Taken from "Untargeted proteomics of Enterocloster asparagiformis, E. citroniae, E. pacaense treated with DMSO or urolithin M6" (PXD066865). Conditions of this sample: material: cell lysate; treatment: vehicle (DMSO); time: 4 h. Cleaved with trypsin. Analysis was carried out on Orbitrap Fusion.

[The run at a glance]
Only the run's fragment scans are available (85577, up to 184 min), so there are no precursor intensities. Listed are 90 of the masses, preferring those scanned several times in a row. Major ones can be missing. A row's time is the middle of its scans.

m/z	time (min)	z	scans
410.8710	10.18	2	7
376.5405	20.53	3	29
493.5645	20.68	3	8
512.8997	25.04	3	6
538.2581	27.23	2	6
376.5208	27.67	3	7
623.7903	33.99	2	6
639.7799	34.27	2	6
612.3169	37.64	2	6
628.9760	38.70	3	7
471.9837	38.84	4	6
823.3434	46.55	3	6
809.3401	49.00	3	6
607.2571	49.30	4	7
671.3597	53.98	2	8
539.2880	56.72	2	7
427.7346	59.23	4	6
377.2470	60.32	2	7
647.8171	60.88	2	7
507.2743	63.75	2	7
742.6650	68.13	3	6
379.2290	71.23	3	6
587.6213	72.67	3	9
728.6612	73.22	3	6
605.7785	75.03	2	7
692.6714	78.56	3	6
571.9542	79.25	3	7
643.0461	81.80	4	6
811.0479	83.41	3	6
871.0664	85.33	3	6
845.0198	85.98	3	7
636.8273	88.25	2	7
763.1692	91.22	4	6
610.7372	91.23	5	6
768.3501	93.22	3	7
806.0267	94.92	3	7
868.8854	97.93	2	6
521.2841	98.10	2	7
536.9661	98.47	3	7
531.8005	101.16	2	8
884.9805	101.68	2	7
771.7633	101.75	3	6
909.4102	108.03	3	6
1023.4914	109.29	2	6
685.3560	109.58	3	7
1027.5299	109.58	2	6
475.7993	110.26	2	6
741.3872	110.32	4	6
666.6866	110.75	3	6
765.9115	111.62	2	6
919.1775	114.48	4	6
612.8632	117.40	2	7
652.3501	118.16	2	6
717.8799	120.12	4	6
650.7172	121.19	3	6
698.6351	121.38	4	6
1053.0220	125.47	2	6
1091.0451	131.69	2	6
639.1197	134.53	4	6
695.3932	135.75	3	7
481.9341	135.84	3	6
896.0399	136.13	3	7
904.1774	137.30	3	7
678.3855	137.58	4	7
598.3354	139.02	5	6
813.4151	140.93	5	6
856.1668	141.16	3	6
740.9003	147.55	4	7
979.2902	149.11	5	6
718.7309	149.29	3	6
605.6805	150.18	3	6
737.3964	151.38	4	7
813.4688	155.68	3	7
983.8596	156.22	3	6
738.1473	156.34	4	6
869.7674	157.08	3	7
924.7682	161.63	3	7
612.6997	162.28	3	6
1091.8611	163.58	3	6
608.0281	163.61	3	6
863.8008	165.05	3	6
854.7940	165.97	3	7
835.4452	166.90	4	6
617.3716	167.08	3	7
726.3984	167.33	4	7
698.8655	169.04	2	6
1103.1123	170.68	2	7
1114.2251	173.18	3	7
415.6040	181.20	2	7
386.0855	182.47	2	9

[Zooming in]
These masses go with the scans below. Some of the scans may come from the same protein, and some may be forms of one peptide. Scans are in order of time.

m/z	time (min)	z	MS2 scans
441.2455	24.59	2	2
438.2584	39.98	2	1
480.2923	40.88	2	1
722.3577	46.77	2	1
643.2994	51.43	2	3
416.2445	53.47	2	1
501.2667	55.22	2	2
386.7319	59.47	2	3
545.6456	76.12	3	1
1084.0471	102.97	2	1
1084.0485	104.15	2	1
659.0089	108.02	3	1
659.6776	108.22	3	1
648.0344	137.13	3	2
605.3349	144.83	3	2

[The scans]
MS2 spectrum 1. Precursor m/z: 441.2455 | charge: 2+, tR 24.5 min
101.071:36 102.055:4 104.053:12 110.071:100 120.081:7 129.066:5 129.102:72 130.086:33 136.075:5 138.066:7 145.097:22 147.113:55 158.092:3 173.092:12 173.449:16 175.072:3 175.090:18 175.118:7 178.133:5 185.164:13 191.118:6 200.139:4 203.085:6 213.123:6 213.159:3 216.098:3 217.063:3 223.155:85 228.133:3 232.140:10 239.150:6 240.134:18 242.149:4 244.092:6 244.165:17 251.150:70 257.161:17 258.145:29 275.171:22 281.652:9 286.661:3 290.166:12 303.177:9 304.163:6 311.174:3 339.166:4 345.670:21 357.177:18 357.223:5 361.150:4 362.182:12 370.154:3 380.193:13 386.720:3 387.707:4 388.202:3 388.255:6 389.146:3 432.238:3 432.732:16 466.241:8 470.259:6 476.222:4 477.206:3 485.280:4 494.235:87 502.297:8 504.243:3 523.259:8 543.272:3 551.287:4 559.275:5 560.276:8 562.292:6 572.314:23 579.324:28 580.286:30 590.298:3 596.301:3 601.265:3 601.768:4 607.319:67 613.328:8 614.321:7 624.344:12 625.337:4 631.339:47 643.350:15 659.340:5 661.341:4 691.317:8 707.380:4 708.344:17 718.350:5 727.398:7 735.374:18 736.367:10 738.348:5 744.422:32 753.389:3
Likeliest peptide: HIENIQK
P(correct): 99%
Source protein: Formate--tetrahydrofolate ligase (fhs, C0D989, [Clostridium] asparagiforme)
Fragment annotation:
101.071,imm Q
102.055,imm E
110.071,imm H
129.102,y1-H2O
130.086,y1-NH3
147.113,y1
200.139,int NI-CO
216.098,int EN-CO
223.155,a2
228.133,int NI
242.149,int IQ
244.092,int EN
251.150,b2
257.161,y2-H2O
258.145,y2-NH3
275.171,y2
304.163,b5^2
339.166,int IEN-H2O
357.177,int IEN
362.182,b3-H2O
380.193,b3
388.255,y3
432.238,p-H2O^2
432.732,p-NH3^2
466.241,a4
470.259,int IENI
476.222,b4-H2O
477.206,b4-NH3
494.235,b4
502.297,y4
579.324,a5
590.298,b5-NH3
607.319,b5
613.328,y5-H2O
631.339,y5
707.380,a6
718.350,b6-NH3
727.398,y6-NH3
735.374,b6
744.422,y6

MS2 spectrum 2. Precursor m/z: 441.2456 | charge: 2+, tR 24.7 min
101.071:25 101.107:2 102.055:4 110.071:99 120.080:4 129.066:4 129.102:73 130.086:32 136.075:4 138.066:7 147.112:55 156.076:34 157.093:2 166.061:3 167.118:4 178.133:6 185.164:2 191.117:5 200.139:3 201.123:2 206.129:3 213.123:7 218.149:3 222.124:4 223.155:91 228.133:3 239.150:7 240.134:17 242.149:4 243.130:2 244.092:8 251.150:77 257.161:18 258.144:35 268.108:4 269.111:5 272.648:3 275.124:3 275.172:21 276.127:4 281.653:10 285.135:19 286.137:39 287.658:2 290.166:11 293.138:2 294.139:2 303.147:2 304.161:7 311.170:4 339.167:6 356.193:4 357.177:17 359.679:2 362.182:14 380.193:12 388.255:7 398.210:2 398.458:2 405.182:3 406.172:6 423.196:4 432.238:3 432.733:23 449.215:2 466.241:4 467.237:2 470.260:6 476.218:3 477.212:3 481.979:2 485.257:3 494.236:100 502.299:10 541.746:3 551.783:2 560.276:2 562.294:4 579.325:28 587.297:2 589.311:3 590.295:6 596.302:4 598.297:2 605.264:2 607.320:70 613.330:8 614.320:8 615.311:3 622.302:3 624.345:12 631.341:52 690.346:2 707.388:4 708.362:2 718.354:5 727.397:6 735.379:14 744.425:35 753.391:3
Same precursor as scan 1 and at about the same time. Shared peaks include that scan's b5^2, b6, y1, y2, y3, y4, y5 and y6.
Likeliest peptide: HIENIQK
P(correct): 99%
Source protein: Formate--tetrahydrofolate ligase (fhs, C0D989, [Clostridium] asparagiforme)
Fragment annotation:
101.071,imm Q
101.107,imm K
102.055,imm E
110.071,imm H
129.102,y1-H2O
130.086,y1-NH3
147.112,y1
200.139,int NI-CO
223.155,a2
228.133,int NI
242.149,int IQ
244.092,int EN
251.150,b2
257.161,y2-H2O
258.144,y2-NH3
275.172,y2
304.161,b5^2
339.167,int IEN-H2O
356.193,int NIQ
357.177,int IEN
359.679,b6-NH3^2
362.182,b3-H2O
380.193,b3
388.255,y3
432.238,p-H2O^2
432.733,p-NH3^2
466.241,a4
470.260,int IENI
477.212,b4-NH3
494.236,b4
502.299,y4
579.325,a5
589.311,b5-H2O
590.295,b5-NH3
607.320,b5
613.330,y5-H2O
614.320,y5-NH3
631.341,y5
707.388,a6
718.354,b6-NH3
727.397,y6-NH3
735.379,b6
744.425,y6

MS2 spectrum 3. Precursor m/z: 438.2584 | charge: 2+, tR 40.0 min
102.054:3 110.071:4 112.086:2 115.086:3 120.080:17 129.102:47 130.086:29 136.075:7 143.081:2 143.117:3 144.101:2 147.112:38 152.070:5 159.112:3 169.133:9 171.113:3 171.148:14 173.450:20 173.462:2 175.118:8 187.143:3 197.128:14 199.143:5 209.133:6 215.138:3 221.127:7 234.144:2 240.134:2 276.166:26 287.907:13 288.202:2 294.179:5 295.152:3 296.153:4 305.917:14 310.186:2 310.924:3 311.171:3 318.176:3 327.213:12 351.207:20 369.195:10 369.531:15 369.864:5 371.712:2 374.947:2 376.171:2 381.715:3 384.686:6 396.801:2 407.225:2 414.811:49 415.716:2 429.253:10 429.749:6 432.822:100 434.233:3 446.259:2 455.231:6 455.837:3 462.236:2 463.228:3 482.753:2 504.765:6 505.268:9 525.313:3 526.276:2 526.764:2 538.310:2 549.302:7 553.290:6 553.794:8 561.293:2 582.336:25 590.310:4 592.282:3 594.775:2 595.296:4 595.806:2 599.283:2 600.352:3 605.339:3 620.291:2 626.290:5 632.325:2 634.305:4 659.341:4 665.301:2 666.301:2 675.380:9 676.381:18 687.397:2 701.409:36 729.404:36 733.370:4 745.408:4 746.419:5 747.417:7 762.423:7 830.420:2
Likeliest peptide: LGRPTGFK
P(correct): 99%
Source protein: Formate--tetrahydrofolate ligase (fhs, C0D989, [Clostridium] asparagiforme)
Fragment annotation:
112.086,imm R-NH3
120.080,imm F
129.102,y1-H2O
130.086,y1-NH3
143.117,a2
147.112,y1
171.113,b2
294.179,y2
310.186,b3-NH3
327.213,b3
351.207,y3
381.715,y7^2
429.253,p-H2O^2
429.749,p-NH3^2
434.233,y4-H2O
525.313,b5
549.302,y5
582.336,b6
687.397,y6-H2O
701.409,a7
729.404,b7
745.408,y7-NH3
762.423,y7

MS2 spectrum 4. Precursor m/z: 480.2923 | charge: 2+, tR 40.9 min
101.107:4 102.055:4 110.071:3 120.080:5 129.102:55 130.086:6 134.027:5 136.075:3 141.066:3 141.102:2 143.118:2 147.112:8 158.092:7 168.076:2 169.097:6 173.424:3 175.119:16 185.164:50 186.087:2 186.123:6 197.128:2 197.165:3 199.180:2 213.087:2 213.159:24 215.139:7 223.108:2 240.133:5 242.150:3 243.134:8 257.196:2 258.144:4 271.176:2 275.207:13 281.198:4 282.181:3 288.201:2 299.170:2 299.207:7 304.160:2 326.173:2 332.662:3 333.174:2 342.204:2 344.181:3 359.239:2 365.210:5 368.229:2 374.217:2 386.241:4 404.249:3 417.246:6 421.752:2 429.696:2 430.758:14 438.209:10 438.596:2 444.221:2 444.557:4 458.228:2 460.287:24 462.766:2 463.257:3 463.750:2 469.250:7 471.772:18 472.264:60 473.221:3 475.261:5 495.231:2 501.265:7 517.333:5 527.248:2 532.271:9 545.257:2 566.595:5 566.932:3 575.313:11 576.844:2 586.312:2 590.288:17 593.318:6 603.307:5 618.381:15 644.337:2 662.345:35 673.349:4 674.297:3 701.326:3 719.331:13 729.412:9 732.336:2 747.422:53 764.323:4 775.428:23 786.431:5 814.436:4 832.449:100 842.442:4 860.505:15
Likeliest peptide: VLETLEKK
P(correct): 99%
Source protein: Formate--tetrahydrofolate ligase (fhs, C0D989, [Clostridium] asparagiforme)
Fragment annotation:
101.107,imm K
102.055,imm E
129.102,y1-H2O
130.086,y1-NH3
147.112,y1
185.164,a2
213.159,b2
257.196,y2-H2O
275.207,y2
326.173,int LET-H2O
342.204,b3
344.181,int LET
365.210,y6-H2O^2
374.217,y6^2
386.241,y3-H2O
404.249,y3
421.752,y7-H2O^2
430.758,y7^2
473.221,int ETLE
517.333,y4
618.381,y5
729.412,y6-H2O
747.422,y6
860.505,y7
Further peaks fit a co-eluting peptide: KGLSDTALR/2 at m/z 480.78, with y1 175.119, b2 186.123, y2 288.201, b3 299.207, y3 359.239, y4 460.287, b5 501.265, y5 575.313, y6 662.345, b7 673.349, y7 775.428, b8 786.431, y8 832.449

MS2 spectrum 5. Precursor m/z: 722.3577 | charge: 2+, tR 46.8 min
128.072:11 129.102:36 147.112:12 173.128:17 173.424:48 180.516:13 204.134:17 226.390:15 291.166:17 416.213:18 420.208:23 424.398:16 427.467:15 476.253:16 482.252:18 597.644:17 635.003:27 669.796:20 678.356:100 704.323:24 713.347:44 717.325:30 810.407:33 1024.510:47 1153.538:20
Likeliest peptide: RPAAEGIDVDESGK
P(correct): 90%
Source protein: Formate--tetrahydrofolate ligase (fhs, C0D989, [Clostridium] asparagiforme)
Fragment annotation:
129.102,y1-H2O
147.112,y1
204.134,y2
291.166,y3
420.208,y4
678.356,b7-NH3
713.347,p-H2O^2
810.407,b8
1024.510,b10
1153.538,b11

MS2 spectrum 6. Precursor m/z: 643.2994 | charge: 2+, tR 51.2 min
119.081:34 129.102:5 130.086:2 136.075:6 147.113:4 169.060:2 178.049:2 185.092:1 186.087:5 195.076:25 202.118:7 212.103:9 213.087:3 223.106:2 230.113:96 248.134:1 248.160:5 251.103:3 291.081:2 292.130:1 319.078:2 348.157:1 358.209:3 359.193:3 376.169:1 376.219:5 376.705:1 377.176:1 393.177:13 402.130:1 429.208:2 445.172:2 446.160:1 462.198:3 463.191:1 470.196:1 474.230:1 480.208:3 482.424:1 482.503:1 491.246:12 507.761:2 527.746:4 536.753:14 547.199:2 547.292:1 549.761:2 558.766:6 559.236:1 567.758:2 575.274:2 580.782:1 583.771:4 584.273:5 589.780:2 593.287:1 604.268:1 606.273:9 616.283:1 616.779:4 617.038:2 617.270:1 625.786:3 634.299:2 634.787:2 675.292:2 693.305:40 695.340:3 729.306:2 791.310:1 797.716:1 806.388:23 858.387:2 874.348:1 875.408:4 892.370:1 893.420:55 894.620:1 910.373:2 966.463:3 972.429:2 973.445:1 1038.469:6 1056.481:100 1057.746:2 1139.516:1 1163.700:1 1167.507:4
Likeliest peptide: TQYSLSDDQTK
P(correct): 99%
Source protein: Formate--tetrahydrofolate ligase (fhs, C0D989, [Clostridium] asparagiforme)
Fragment annotation:
129.102,y1-H2O
130.086,y1-NH3
136.075,imm Y
147.113,y1
202.118,a2
212.103,b2-H2O
213.087,b2-NH3
223.106,int YS-CO
230.113,b2
248.160,y2
251.103,int YS
292.130,int QY
358.209,y3-H2O
359.193,y3-NH3
376.219,y3
393.177,b3
462.198,b4-H2O
480.208,b4
491.246,y4
583.771,y10-H2O^2
593.287,b5
606.273,y5
634.299,p-H2O^2
634.787,p-NH3^2
675.292,y6-H2O
693.305,y6
806.388,y7
875.408,y8-H2O
892.370,b8-H2O
893.420,y8
910.373,b8
1038.469,y9-H2O
1056.481,y9
1167.507,y10-NH3

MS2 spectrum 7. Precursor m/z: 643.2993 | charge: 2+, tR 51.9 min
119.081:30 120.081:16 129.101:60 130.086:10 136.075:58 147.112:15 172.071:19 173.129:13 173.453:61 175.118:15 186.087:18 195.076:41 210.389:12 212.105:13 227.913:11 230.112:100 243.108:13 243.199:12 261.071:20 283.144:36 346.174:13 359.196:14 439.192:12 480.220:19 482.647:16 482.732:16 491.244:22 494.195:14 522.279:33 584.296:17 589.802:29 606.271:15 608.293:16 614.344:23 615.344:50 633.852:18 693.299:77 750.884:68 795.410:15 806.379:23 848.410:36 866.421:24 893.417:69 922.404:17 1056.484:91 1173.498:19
Same precursor as scan 6. Shared peaks include that scan's b2, y1, y4, y5, y6, y7, y8 and y9.
Likeliest peptide: TQYSLSDDQTK
P(correct): 99%
Source protein: Formate--tetrahydrofolate ligase (fhs, C0D989, [Clostridium] asparagiforme)
Fragment annotation:
129.101,y1-H2O
130.086,y1-NH3
136.075,imm Y
147.112,y1
212.105,b2-H2O
230.112,b2
491.244,y4
606.271,y5
693.299,y6
806.379,y7
893.417,y8
1056.484,y9

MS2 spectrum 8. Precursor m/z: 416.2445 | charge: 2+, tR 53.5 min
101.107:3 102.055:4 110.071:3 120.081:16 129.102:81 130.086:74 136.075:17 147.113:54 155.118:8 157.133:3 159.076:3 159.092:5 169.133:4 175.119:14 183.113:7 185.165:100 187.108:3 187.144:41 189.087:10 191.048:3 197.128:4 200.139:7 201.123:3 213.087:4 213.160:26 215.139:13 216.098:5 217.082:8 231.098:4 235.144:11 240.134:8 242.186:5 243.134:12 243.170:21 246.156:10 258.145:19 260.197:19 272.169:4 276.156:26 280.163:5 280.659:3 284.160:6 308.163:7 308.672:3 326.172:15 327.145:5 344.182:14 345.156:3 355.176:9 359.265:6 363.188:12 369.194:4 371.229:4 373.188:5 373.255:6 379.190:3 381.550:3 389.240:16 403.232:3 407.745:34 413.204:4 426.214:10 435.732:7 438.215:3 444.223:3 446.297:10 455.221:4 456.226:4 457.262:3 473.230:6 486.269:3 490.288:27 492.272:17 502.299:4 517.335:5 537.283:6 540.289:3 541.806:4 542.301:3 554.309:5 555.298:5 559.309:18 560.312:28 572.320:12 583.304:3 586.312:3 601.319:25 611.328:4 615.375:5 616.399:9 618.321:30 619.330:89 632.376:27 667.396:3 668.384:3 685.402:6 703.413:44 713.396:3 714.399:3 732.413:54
Relative to scan 4, this peptide measures about 128.10 Da lighter. Recurring here: that scan's b2 and y1. Shifted by that mass: that scan's y3 to 276.156 (y2 here), y4 to 389.240 (y3 here), y5 to 490.288 (y4 here), y6 to 619.330 (y5 here), y7 to 732.413 (y6 here).
Likeliest peptide: VLETLEK
P(correct): 95%
Source protein: Formate--tetrahydrofolate ligase (fhs, C0D989, [Clostridium] asparagiforme)
Fragment annotation:
101.107,imm K
102.055,imm E
129.102,y1-H2O
130.086,y1-NH3
147.113,y1
185.165,a2
213.160,b2
258.145,y2-H2O
276.156,y2
326.172,int LET-H2O
344.182,int LET
371.229,y3-H2O
389.240,y3
457.262,int LETL
490.288,y4
601.319,y5-H2O
619.330,y5
714.399,y6-H2O
732.413,y6
Further peaks fit a co-eluting peptide: KAWSVLK/2 at m/z 416.26, with b2 200.139, y2 260.197, y3 359.265, y4 446.297, b5 572.320, y5 632.376, b6 685.402, y6 703.413

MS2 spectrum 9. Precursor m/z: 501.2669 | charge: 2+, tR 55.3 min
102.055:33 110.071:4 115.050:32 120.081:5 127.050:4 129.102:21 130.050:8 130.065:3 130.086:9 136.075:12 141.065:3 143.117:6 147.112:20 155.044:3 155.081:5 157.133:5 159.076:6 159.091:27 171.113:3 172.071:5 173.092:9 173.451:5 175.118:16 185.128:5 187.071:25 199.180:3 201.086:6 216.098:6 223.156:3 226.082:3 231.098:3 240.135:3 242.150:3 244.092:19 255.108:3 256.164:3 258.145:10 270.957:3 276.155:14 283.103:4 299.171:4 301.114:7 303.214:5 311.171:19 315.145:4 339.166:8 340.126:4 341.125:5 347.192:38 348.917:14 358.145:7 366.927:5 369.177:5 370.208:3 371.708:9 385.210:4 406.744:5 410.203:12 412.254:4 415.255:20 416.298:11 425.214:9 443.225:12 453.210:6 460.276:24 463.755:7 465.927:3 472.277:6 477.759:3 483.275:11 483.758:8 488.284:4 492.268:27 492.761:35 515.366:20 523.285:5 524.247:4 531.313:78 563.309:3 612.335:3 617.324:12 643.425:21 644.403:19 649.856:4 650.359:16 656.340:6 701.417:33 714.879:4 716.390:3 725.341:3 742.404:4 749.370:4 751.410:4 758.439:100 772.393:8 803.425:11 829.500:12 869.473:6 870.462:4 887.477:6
Likeliest peptide: GGEGGIALAEK
P(correct): 99%
Source protein: Formate--tetrahydrofolate ligase (fhs, C0D989, [Clostridium] asparagiforme)
Fragment annotation:
102.055,imm E
115.050,b2
129.102,y1-H2O
130.086,y1-NH3
143.117,int GI-CO
147.112,y1
157.133,int IA-CO
159.076,int GE-CO
171.113,int GI
173.092,int AE-CO
185.128,int IA
187.071,int GE
201.086,int AE
216.098,a3
226.082,b3-H2O
242.150,int GIA
244.092,b3
256.164,int ALA
258.145,y2-H2O
276.155,y2
283.103,b4-H2O
299.171,int GGIA
301.114,b4
340.126,b5-H2O
347.192,y3
385.210,int ALAE
453.210,b6-H2O
460.276,y4
463.755,y10-H2O^2
524.247,b7-H2O
531.313,y5
644.403,y6
701.417,y7
758.439,y8
869.473,y9-H2O
870.462,y9-NH3
887.477,y9

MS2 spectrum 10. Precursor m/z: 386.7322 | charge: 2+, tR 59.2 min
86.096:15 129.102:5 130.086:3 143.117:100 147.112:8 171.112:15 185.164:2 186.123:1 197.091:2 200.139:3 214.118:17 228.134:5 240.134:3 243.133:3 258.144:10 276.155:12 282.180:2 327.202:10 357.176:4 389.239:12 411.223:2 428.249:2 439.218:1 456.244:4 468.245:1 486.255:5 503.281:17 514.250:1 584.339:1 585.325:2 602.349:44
Likeliest peptide: GIVNLEK
P(correct): 99%
Source protein: Formate--tetrahydrofolate ligase (fhs, C0D989, [Clostridium] asparagiforme)
Fragment annotation:
86.096,imm L/I
129.102,y1-H2O
130.086,y1-NH3
143.117,a2
147.112,y1
171.112,b2
186.123,int VN-CO
200.139,int NL-CO
214.118,int VN
228.134,int NL
243.133,int LE
258.144,y2-H2O
276.155,y2
327.202,int IVN
357.176,int NLE
389.239,y3
456.244,int VNLE
486.255,y4-NH3
503.281,y4
584.339,y5-H2O
585.325,y5-NH3
602.349,y5

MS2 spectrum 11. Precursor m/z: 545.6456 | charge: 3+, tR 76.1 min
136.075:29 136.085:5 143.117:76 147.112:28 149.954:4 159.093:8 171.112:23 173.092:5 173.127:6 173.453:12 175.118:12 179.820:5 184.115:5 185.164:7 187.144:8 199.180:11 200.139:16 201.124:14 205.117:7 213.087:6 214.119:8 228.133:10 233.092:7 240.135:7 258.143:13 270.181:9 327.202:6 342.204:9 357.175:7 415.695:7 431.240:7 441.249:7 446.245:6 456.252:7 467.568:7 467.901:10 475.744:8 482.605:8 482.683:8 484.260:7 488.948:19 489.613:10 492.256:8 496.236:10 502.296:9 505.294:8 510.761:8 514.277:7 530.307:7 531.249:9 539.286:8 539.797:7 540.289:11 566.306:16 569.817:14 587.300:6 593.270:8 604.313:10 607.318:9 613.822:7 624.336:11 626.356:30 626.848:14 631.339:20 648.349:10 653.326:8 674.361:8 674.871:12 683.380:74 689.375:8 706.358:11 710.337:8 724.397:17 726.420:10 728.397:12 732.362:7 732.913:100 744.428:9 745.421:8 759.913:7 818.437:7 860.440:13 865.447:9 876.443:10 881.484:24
Relative to scan 2, this peptide measures about 753.44 Da heavier. Recurring here: scan 2's y1, y4, y5 and y6.
Likeliest peptide: GIVNLEKHIENIQK
P(correct): 99%
Source protein: Formate--tetrahydrofolate ligase (fhs, C0D989, [Clostridium] asparagiforme)
Fragment annotation:
143.117,a2
147.112,y1
171.112,b2
200.139,int NL-CO
214.119,int VN
228.133,int NL
258.143,y2-NH3
270.181,b3
327.202,int IVN
357.175,int NLE
441.249,y7^2
488.948,y12^3
502.296,y4
505.294,y8^2
569.817,y9^2
624.336,b11^2
626.356,b6
631.339,y5
674.361,y11-H2O^2
674.871,y11-NH3^2
683.380,y11^2
724.397,y12-NH3^2
726.420,y6-H2O
732.913,y12^2
744.428,y6
881.484,y7

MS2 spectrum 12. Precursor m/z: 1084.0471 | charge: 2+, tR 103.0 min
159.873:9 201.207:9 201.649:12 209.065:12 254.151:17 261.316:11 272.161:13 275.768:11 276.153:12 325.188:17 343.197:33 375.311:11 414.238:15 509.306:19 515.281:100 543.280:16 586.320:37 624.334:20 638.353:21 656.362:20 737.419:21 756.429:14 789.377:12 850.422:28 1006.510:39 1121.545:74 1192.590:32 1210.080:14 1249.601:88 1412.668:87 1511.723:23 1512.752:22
Likeliest peptide: IGTIAAEVYGADGVTYAPAAEK
P(correct): 95%
Source protein: Formate--tetrahydrofolate ligase (fhs, C0D989, [Clostridium] asparagiforme)
Fragment annotation:
254.151,b3-H2O
272.161,b3
276.153,y2
343.197,int GTIA
509.306,b6-H2O
515.281,y5
586.320,y6
638.353,b7-H2O
656.362,b7
737.419,b8-H2O
850.422,y8
1006.510,y10
1121.545,y11
1192.590,y12
1249.601,y13
1412.668,y14
1511.723,y15

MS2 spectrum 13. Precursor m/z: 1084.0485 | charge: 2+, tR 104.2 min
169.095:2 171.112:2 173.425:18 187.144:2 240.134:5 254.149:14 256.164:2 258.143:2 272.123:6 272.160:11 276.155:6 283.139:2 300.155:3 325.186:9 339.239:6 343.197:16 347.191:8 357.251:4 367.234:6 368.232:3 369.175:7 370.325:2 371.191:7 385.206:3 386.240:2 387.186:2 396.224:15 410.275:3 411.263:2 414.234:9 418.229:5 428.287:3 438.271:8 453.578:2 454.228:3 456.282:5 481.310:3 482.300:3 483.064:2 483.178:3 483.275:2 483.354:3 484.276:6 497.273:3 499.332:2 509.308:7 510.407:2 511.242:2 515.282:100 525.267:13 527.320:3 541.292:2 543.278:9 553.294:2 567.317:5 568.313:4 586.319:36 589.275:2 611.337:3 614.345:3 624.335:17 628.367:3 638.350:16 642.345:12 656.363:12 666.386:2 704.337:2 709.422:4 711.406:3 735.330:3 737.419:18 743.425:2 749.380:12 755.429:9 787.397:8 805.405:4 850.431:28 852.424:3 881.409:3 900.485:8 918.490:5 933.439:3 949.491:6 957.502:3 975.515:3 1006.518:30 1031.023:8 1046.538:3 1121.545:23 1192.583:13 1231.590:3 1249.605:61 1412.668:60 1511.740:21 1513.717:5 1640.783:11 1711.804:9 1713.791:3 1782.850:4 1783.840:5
Same precursor as scan 12. Recurring here: scan 12's y6, y8, y10, y11, y12, y13, y14 and y15.
Likeliest peptide: IGTIAAEVYGADGVTYAPAAEK
P(correct): 99%
Source protein: Formate--tetrahydrofolate ligase (fhs, C0D989, [Clostridium] asparagiforme)
Fragment annotation:
169.095,int AP
171.112,b2
240.134,int APA
254.149,b3-H2O
256.164,int IAA
258.143,y2-H2O
272.123,int AAE
272.160,b3
276.155,y2
300.155,int AEV
343.197,int GTIA
347.191,y3
367.234,b4-H2O
369.175,int PAAE
371.191,int AAEV
385.206,int IAAE
418.229,y4
428.287,a5
438.271,b5-H2O
456.282,b5
497.273,y5-H2O
509.308,b6-H2O
515.282,y5
527.320,b6
568.313,y6-H2O
586.319,y6
628.367,a7
638.350,b7-H2O
656.363,b7
737.419,b8-H2O
749.380,y7
755.429,b8
850.431,y8
900.485,b9-H2O
918.490,b9
949.491,y9
957.502,b10-H2O
975.515,b10
1006.518,y10
1046.538,b11
1121.545,y11
1192.583,y12
1231.590,y13-H2O
1249.605,y13
1412.668,y14
1511.740,y15
1640.783,y16
1711.804,y17
1782.850,y18
1783.840,y18 13C

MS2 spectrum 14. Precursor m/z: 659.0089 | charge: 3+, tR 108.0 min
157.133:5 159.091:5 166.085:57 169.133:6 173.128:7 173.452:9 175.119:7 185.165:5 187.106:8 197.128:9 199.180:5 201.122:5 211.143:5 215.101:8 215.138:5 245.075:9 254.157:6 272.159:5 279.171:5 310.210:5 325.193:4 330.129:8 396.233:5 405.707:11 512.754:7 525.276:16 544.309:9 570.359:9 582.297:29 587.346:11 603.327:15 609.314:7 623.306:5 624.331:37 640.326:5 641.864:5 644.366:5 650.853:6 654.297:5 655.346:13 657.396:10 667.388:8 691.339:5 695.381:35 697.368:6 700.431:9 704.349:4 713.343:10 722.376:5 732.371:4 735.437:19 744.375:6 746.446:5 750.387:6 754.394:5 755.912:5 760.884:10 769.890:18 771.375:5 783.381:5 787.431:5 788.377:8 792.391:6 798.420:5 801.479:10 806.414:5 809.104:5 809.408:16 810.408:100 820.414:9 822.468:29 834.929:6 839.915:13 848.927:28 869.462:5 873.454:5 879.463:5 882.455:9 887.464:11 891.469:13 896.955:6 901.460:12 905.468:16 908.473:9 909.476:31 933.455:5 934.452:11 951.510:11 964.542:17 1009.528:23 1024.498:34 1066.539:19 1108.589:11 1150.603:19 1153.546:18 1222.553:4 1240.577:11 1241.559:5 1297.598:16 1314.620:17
Against scan 5, this peptide measures about 531.30 Da heavier. Recurring here: that scan's b8, b10 and b11. Shifted by that mass: scan 5's y2 to 735.437 (y7 here), y3 to 822.468 (y8 here), y4 to 951.510 (y9 here).
Likeliest peptide: RPAAEGIDVDESGKITGLF
P(correct): 99%
Source protein: Formate--tetrahydrofolate ligase (fhs, C0D989, [Clostridium] asparagiforme)
Fragment annotation:
166.085,y1
187.106,int DV-CO
197.128,int IT-H2O
215.101,int DV
215.138,int IT
245.075,int DE
254.157,b2
272.159,int ITG
279.171,y2
325.193,b3
330.129,int DVD
396.233,b4
405.707,b8^2
512.754,b10^2
525.276,b5
582.297,b6
667.388,a7
695.381,b7
697.368,y13^2
704.349,b14-H2O^2
713.343,b14^2
735.437,y7
760.884,b15-H2O^2
769.890,b15^2
792.391,b8-H2O
810.408,b8
820.414,b16^2
822.468,y8
839.915,b17-H2O^2
848.927,b17^2
891.469,b9-H2O
896.955,b18-NH3^2
905.468,b18^2
909.476,b9
951.510,y9
1024.498,b10
1066.539,y10
1153.546,b11
1222.553,b12-H2O
1240.577,b12
1297.598,b13

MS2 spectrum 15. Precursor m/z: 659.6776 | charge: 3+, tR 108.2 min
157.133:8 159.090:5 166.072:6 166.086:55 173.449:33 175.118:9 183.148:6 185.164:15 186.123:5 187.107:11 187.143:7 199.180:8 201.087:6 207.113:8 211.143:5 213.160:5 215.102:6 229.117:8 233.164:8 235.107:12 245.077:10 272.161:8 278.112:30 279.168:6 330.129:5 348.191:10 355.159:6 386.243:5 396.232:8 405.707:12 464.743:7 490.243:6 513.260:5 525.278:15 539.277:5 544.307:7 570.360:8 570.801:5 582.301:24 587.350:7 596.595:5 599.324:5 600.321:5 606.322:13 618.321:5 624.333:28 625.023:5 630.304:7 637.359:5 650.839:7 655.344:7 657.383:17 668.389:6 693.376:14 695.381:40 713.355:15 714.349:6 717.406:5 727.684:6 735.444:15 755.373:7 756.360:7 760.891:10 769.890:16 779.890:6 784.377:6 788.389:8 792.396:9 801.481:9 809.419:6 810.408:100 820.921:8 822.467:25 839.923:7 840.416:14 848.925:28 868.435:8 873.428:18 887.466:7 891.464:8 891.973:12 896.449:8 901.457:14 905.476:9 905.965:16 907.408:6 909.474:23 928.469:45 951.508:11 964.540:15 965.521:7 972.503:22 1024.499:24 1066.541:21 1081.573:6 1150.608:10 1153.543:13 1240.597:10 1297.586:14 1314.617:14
Likeliest peptide: RPAAEGIDVDESGKITGLF picked at isotope +2
P(correct): 99%
Source protein: Formate--tetrahydrofolate ligase (fhs, C0D989, [Clostridium] asparagiforme)
Fragment annotation:
166.086,y1
186.123,int GK
187.107,int DV-CO
201.087,int AE
215.102,int DV
229.117,int ID
245.077,int DE
272.161,int ITG
279.168,y2
330.129,int DVD
348.191,b7^2
396.232,b4
405.707,b8^2
525.278,b5
539.277,int PAAEGI
582.301,b6
695.381,b7
713.355,b14^2
735.444,y7
760.891,b15-H2O^2
769.890,b15^2
792.396,b8-H2O
810.408,b8
822.467,y8
839.923,b17-H2O^2
840.416,b17-NH3^2
848.925,b17^2
891.464,b9-H2O
896.449,b18-H2O^2
901.457,y18-NH3^2
905.476,b18^2
909.474,b9
951.508,y9
1024.499,b10
1066.541,y10
1153.543,b11
1240.597,b12
1297.586,b13

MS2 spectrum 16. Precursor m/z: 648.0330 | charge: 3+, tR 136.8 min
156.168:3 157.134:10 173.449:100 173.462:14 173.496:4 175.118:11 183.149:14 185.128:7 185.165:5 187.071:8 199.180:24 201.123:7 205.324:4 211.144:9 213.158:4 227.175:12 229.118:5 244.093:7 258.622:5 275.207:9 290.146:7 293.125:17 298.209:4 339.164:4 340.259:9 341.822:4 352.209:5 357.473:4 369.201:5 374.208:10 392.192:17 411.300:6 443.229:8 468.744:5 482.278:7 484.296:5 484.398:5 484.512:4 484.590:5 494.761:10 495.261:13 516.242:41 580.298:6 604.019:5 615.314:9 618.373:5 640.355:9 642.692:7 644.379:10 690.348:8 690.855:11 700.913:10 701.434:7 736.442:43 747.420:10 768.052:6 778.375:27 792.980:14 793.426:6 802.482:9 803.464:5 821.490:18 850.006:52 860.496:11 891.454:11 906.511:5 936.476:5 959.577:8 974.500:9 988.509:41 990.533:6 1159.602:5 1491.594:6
Compared with scan 4, this peptide measures about 982.51 Da heavier. Shared peaks include that scan's y2, y5, y6 and y7.
Likeliest peptide: GGEGGIALAEKVLETLEKK
P(correct): 99%
Source protein: Formate--tetrahydrofolate ligase (fhs, C0D989, [Clostridium] asparagiforme)
Fragment annotation:
244.093,b3
275.207,y2
618.373,y5
644.379,y11^2
700.913,y12^2
736.442,y13^2
747.420,y6
792.980,y14^2
821.490,y15^2
850.006,y16^2
860.496,y7
959.577,y8

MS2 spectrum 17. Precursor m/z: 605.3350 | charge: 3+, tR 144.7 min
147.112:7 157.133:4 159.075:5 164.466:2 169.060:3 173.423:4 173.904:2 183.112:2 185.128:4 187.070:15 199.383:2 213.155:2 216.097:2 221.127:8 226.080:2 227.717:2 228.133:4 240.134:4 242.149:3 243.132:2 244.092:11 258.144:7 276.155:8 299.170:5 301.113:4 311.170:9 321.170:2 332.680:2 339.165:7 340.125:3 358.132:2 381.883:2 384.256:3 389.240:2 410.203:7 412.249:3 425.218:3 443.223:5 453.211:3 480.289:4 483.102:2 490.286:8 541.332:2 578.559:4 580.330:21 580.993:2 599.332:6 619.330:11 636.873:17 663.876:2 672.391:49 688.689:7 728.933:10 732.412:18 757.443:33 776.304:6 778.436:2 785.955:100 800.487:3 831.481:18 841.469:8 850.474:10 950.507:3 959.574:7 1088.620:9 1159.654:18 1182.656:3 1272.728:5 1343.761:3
Relative to scan 16, the neutral mass is about 128.09 Da lighter. The peaks in common include scan 16's b3. Shifted by that mass: scan 16's y2 to 147.112 (y1 here), y5 to 490.286 (y4 here), y6 to 619.330 (y5 here), y7 to 732.412 (y6 here), y8 to 831.481 (y7 here).
Likeliest peptide: GGEGGIALAEKVLETLEK
P(correct): 99%
Source protein: Formate--tetrahydrofolate ligase (fhs, C0D989, [Clostridium] asparagiforme)
Fragment annotation:
147.112,y1
157.133,int IA-CO
159.075,int GE-CO
169.060,int GE-H2O
185.128,int IA
187.070,int GE
216.097,a3
226.080,b3-H2O
228.133,int GGI
242.149,int GIA
243.132,int LE
244.092,b3
258.144,y2-H2O
276.155,y2
299.170,int GGIA
301.113,b4
340.125,b5-H2O
358.132,b5
389.240,y3
453.211,b6-H2O
480.289,y8^2
490.286,y4
580.330,y10^2
599.332,p-H2O^3
619.330,y5
636.873,y11^2
663.876,y12-NH3^2
672.391,y12^2
728.933,y13^2
732.412,y6
757.443,y14^2
785.955,y15^2
831.481,y7
841.469,y16-H2O^2
850.474,y16^2
959.574,y8
1088.620,y9
1159.654,y10
1272.728,y11

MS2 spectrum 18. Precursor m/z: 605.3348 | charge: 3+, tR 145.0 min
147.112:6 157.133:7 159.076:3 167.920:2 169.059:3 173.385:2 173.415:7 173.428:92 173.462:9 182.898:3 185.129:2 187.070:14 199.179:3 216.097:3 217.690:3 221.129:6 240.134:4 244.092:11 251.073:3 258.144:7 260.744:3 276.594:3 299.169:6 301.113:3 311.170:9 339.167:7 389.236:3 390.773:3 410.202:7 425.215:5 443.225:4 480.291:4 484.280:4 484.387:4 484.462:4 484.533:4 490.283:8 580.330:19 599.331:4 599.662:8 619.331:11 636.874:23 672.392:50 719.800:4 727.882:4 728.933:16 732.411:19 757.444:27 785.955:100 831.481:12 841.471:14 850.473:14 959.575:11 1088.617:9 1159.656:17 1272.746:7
The same precursor as scan 17 and at about the same time. The peaks in common include that scan's y10^2, y11, y11^2, y12^2, y13^2, y14^2, y15^2 and y16^2.
Likeliest peptide: GGEGGIALAEKVLETLEK
P(correct): 99%
Source protein: Formate--tetrahydrofolate ligase (fhs, C0D989, [Clostridium] asparagiforme)
Fragment annotation:
147.112,y1
157.133,int IA-CO
159.076,int GE-CO
169.059,int GE-H2O
185.129,int IA
187.070,int GE
216.097,a3
244.092,b3
258.144,y2-H2O
299.169,int GGIA
301.113,b4
389.236,y3
480.291,y8^2
490.283,y4
580.330,y10^2
599.331,p-H2O^3
599.662,p-NH3^3
619.331,y5
636.874,y11^2
672.392,y12^2
728.933,y13^2
732.411,y6
757.444,y14^2
785.955,y15^2
831.481,y7
841.471,y16-H2O^2
850.473,y16^2
959.575,y8
1088.617,y9
1159.656,y10
1272.746,y11

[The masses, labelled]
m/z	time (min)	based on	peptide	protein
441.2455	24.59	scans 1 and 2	HIENIQK	fhs
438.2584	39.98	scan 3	LGRPTGFK	fhs
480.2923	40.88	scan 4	VLETLEKK	fhs
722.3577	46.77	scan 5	RPAAEGIDVDESGK	fhs
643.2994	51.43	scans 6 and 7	TQYSLSDDQTK	fhs
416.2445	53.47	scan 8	VLETLEK	fhs
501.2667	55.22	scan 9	GGEGGIALAEK	fhs
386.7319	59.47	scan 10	GIVNLEK	fhs
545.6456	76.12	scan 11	GIVNLEKHIENIQK	fhs
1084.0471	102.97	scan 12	IGTIAAEVYGADGVTYAPAAEK	fhs
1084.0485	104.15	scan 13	IGTIAAEVYGADGVTYAPAAEK	fhs
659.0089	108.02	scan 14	RPAAEGIDVDESGKITGLF	fhs
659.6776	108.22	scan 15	RPAAEGIDVDESGKITGLF picked at isotope +2	fhs
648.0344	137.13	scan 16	GGEGGIALAEKVLETLEKK	fhs
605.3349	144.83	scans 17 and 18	GGEGGIALAEKVLETLEK	fhs

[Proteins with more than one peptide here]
- Scans 1, 2, 3, 4, 5, 6, 7, 8, 9, 10, 11, 12, 13, 14, 15, 16, 17 and 18: 13 peptides of Formate--tetrahydrofolate ligase (fhs, C0D989, [Clostridium] asparagiforme). These scans cover residues 356-369, 412-430, 448-469, 489-507 and 538-556 of its 556 residues.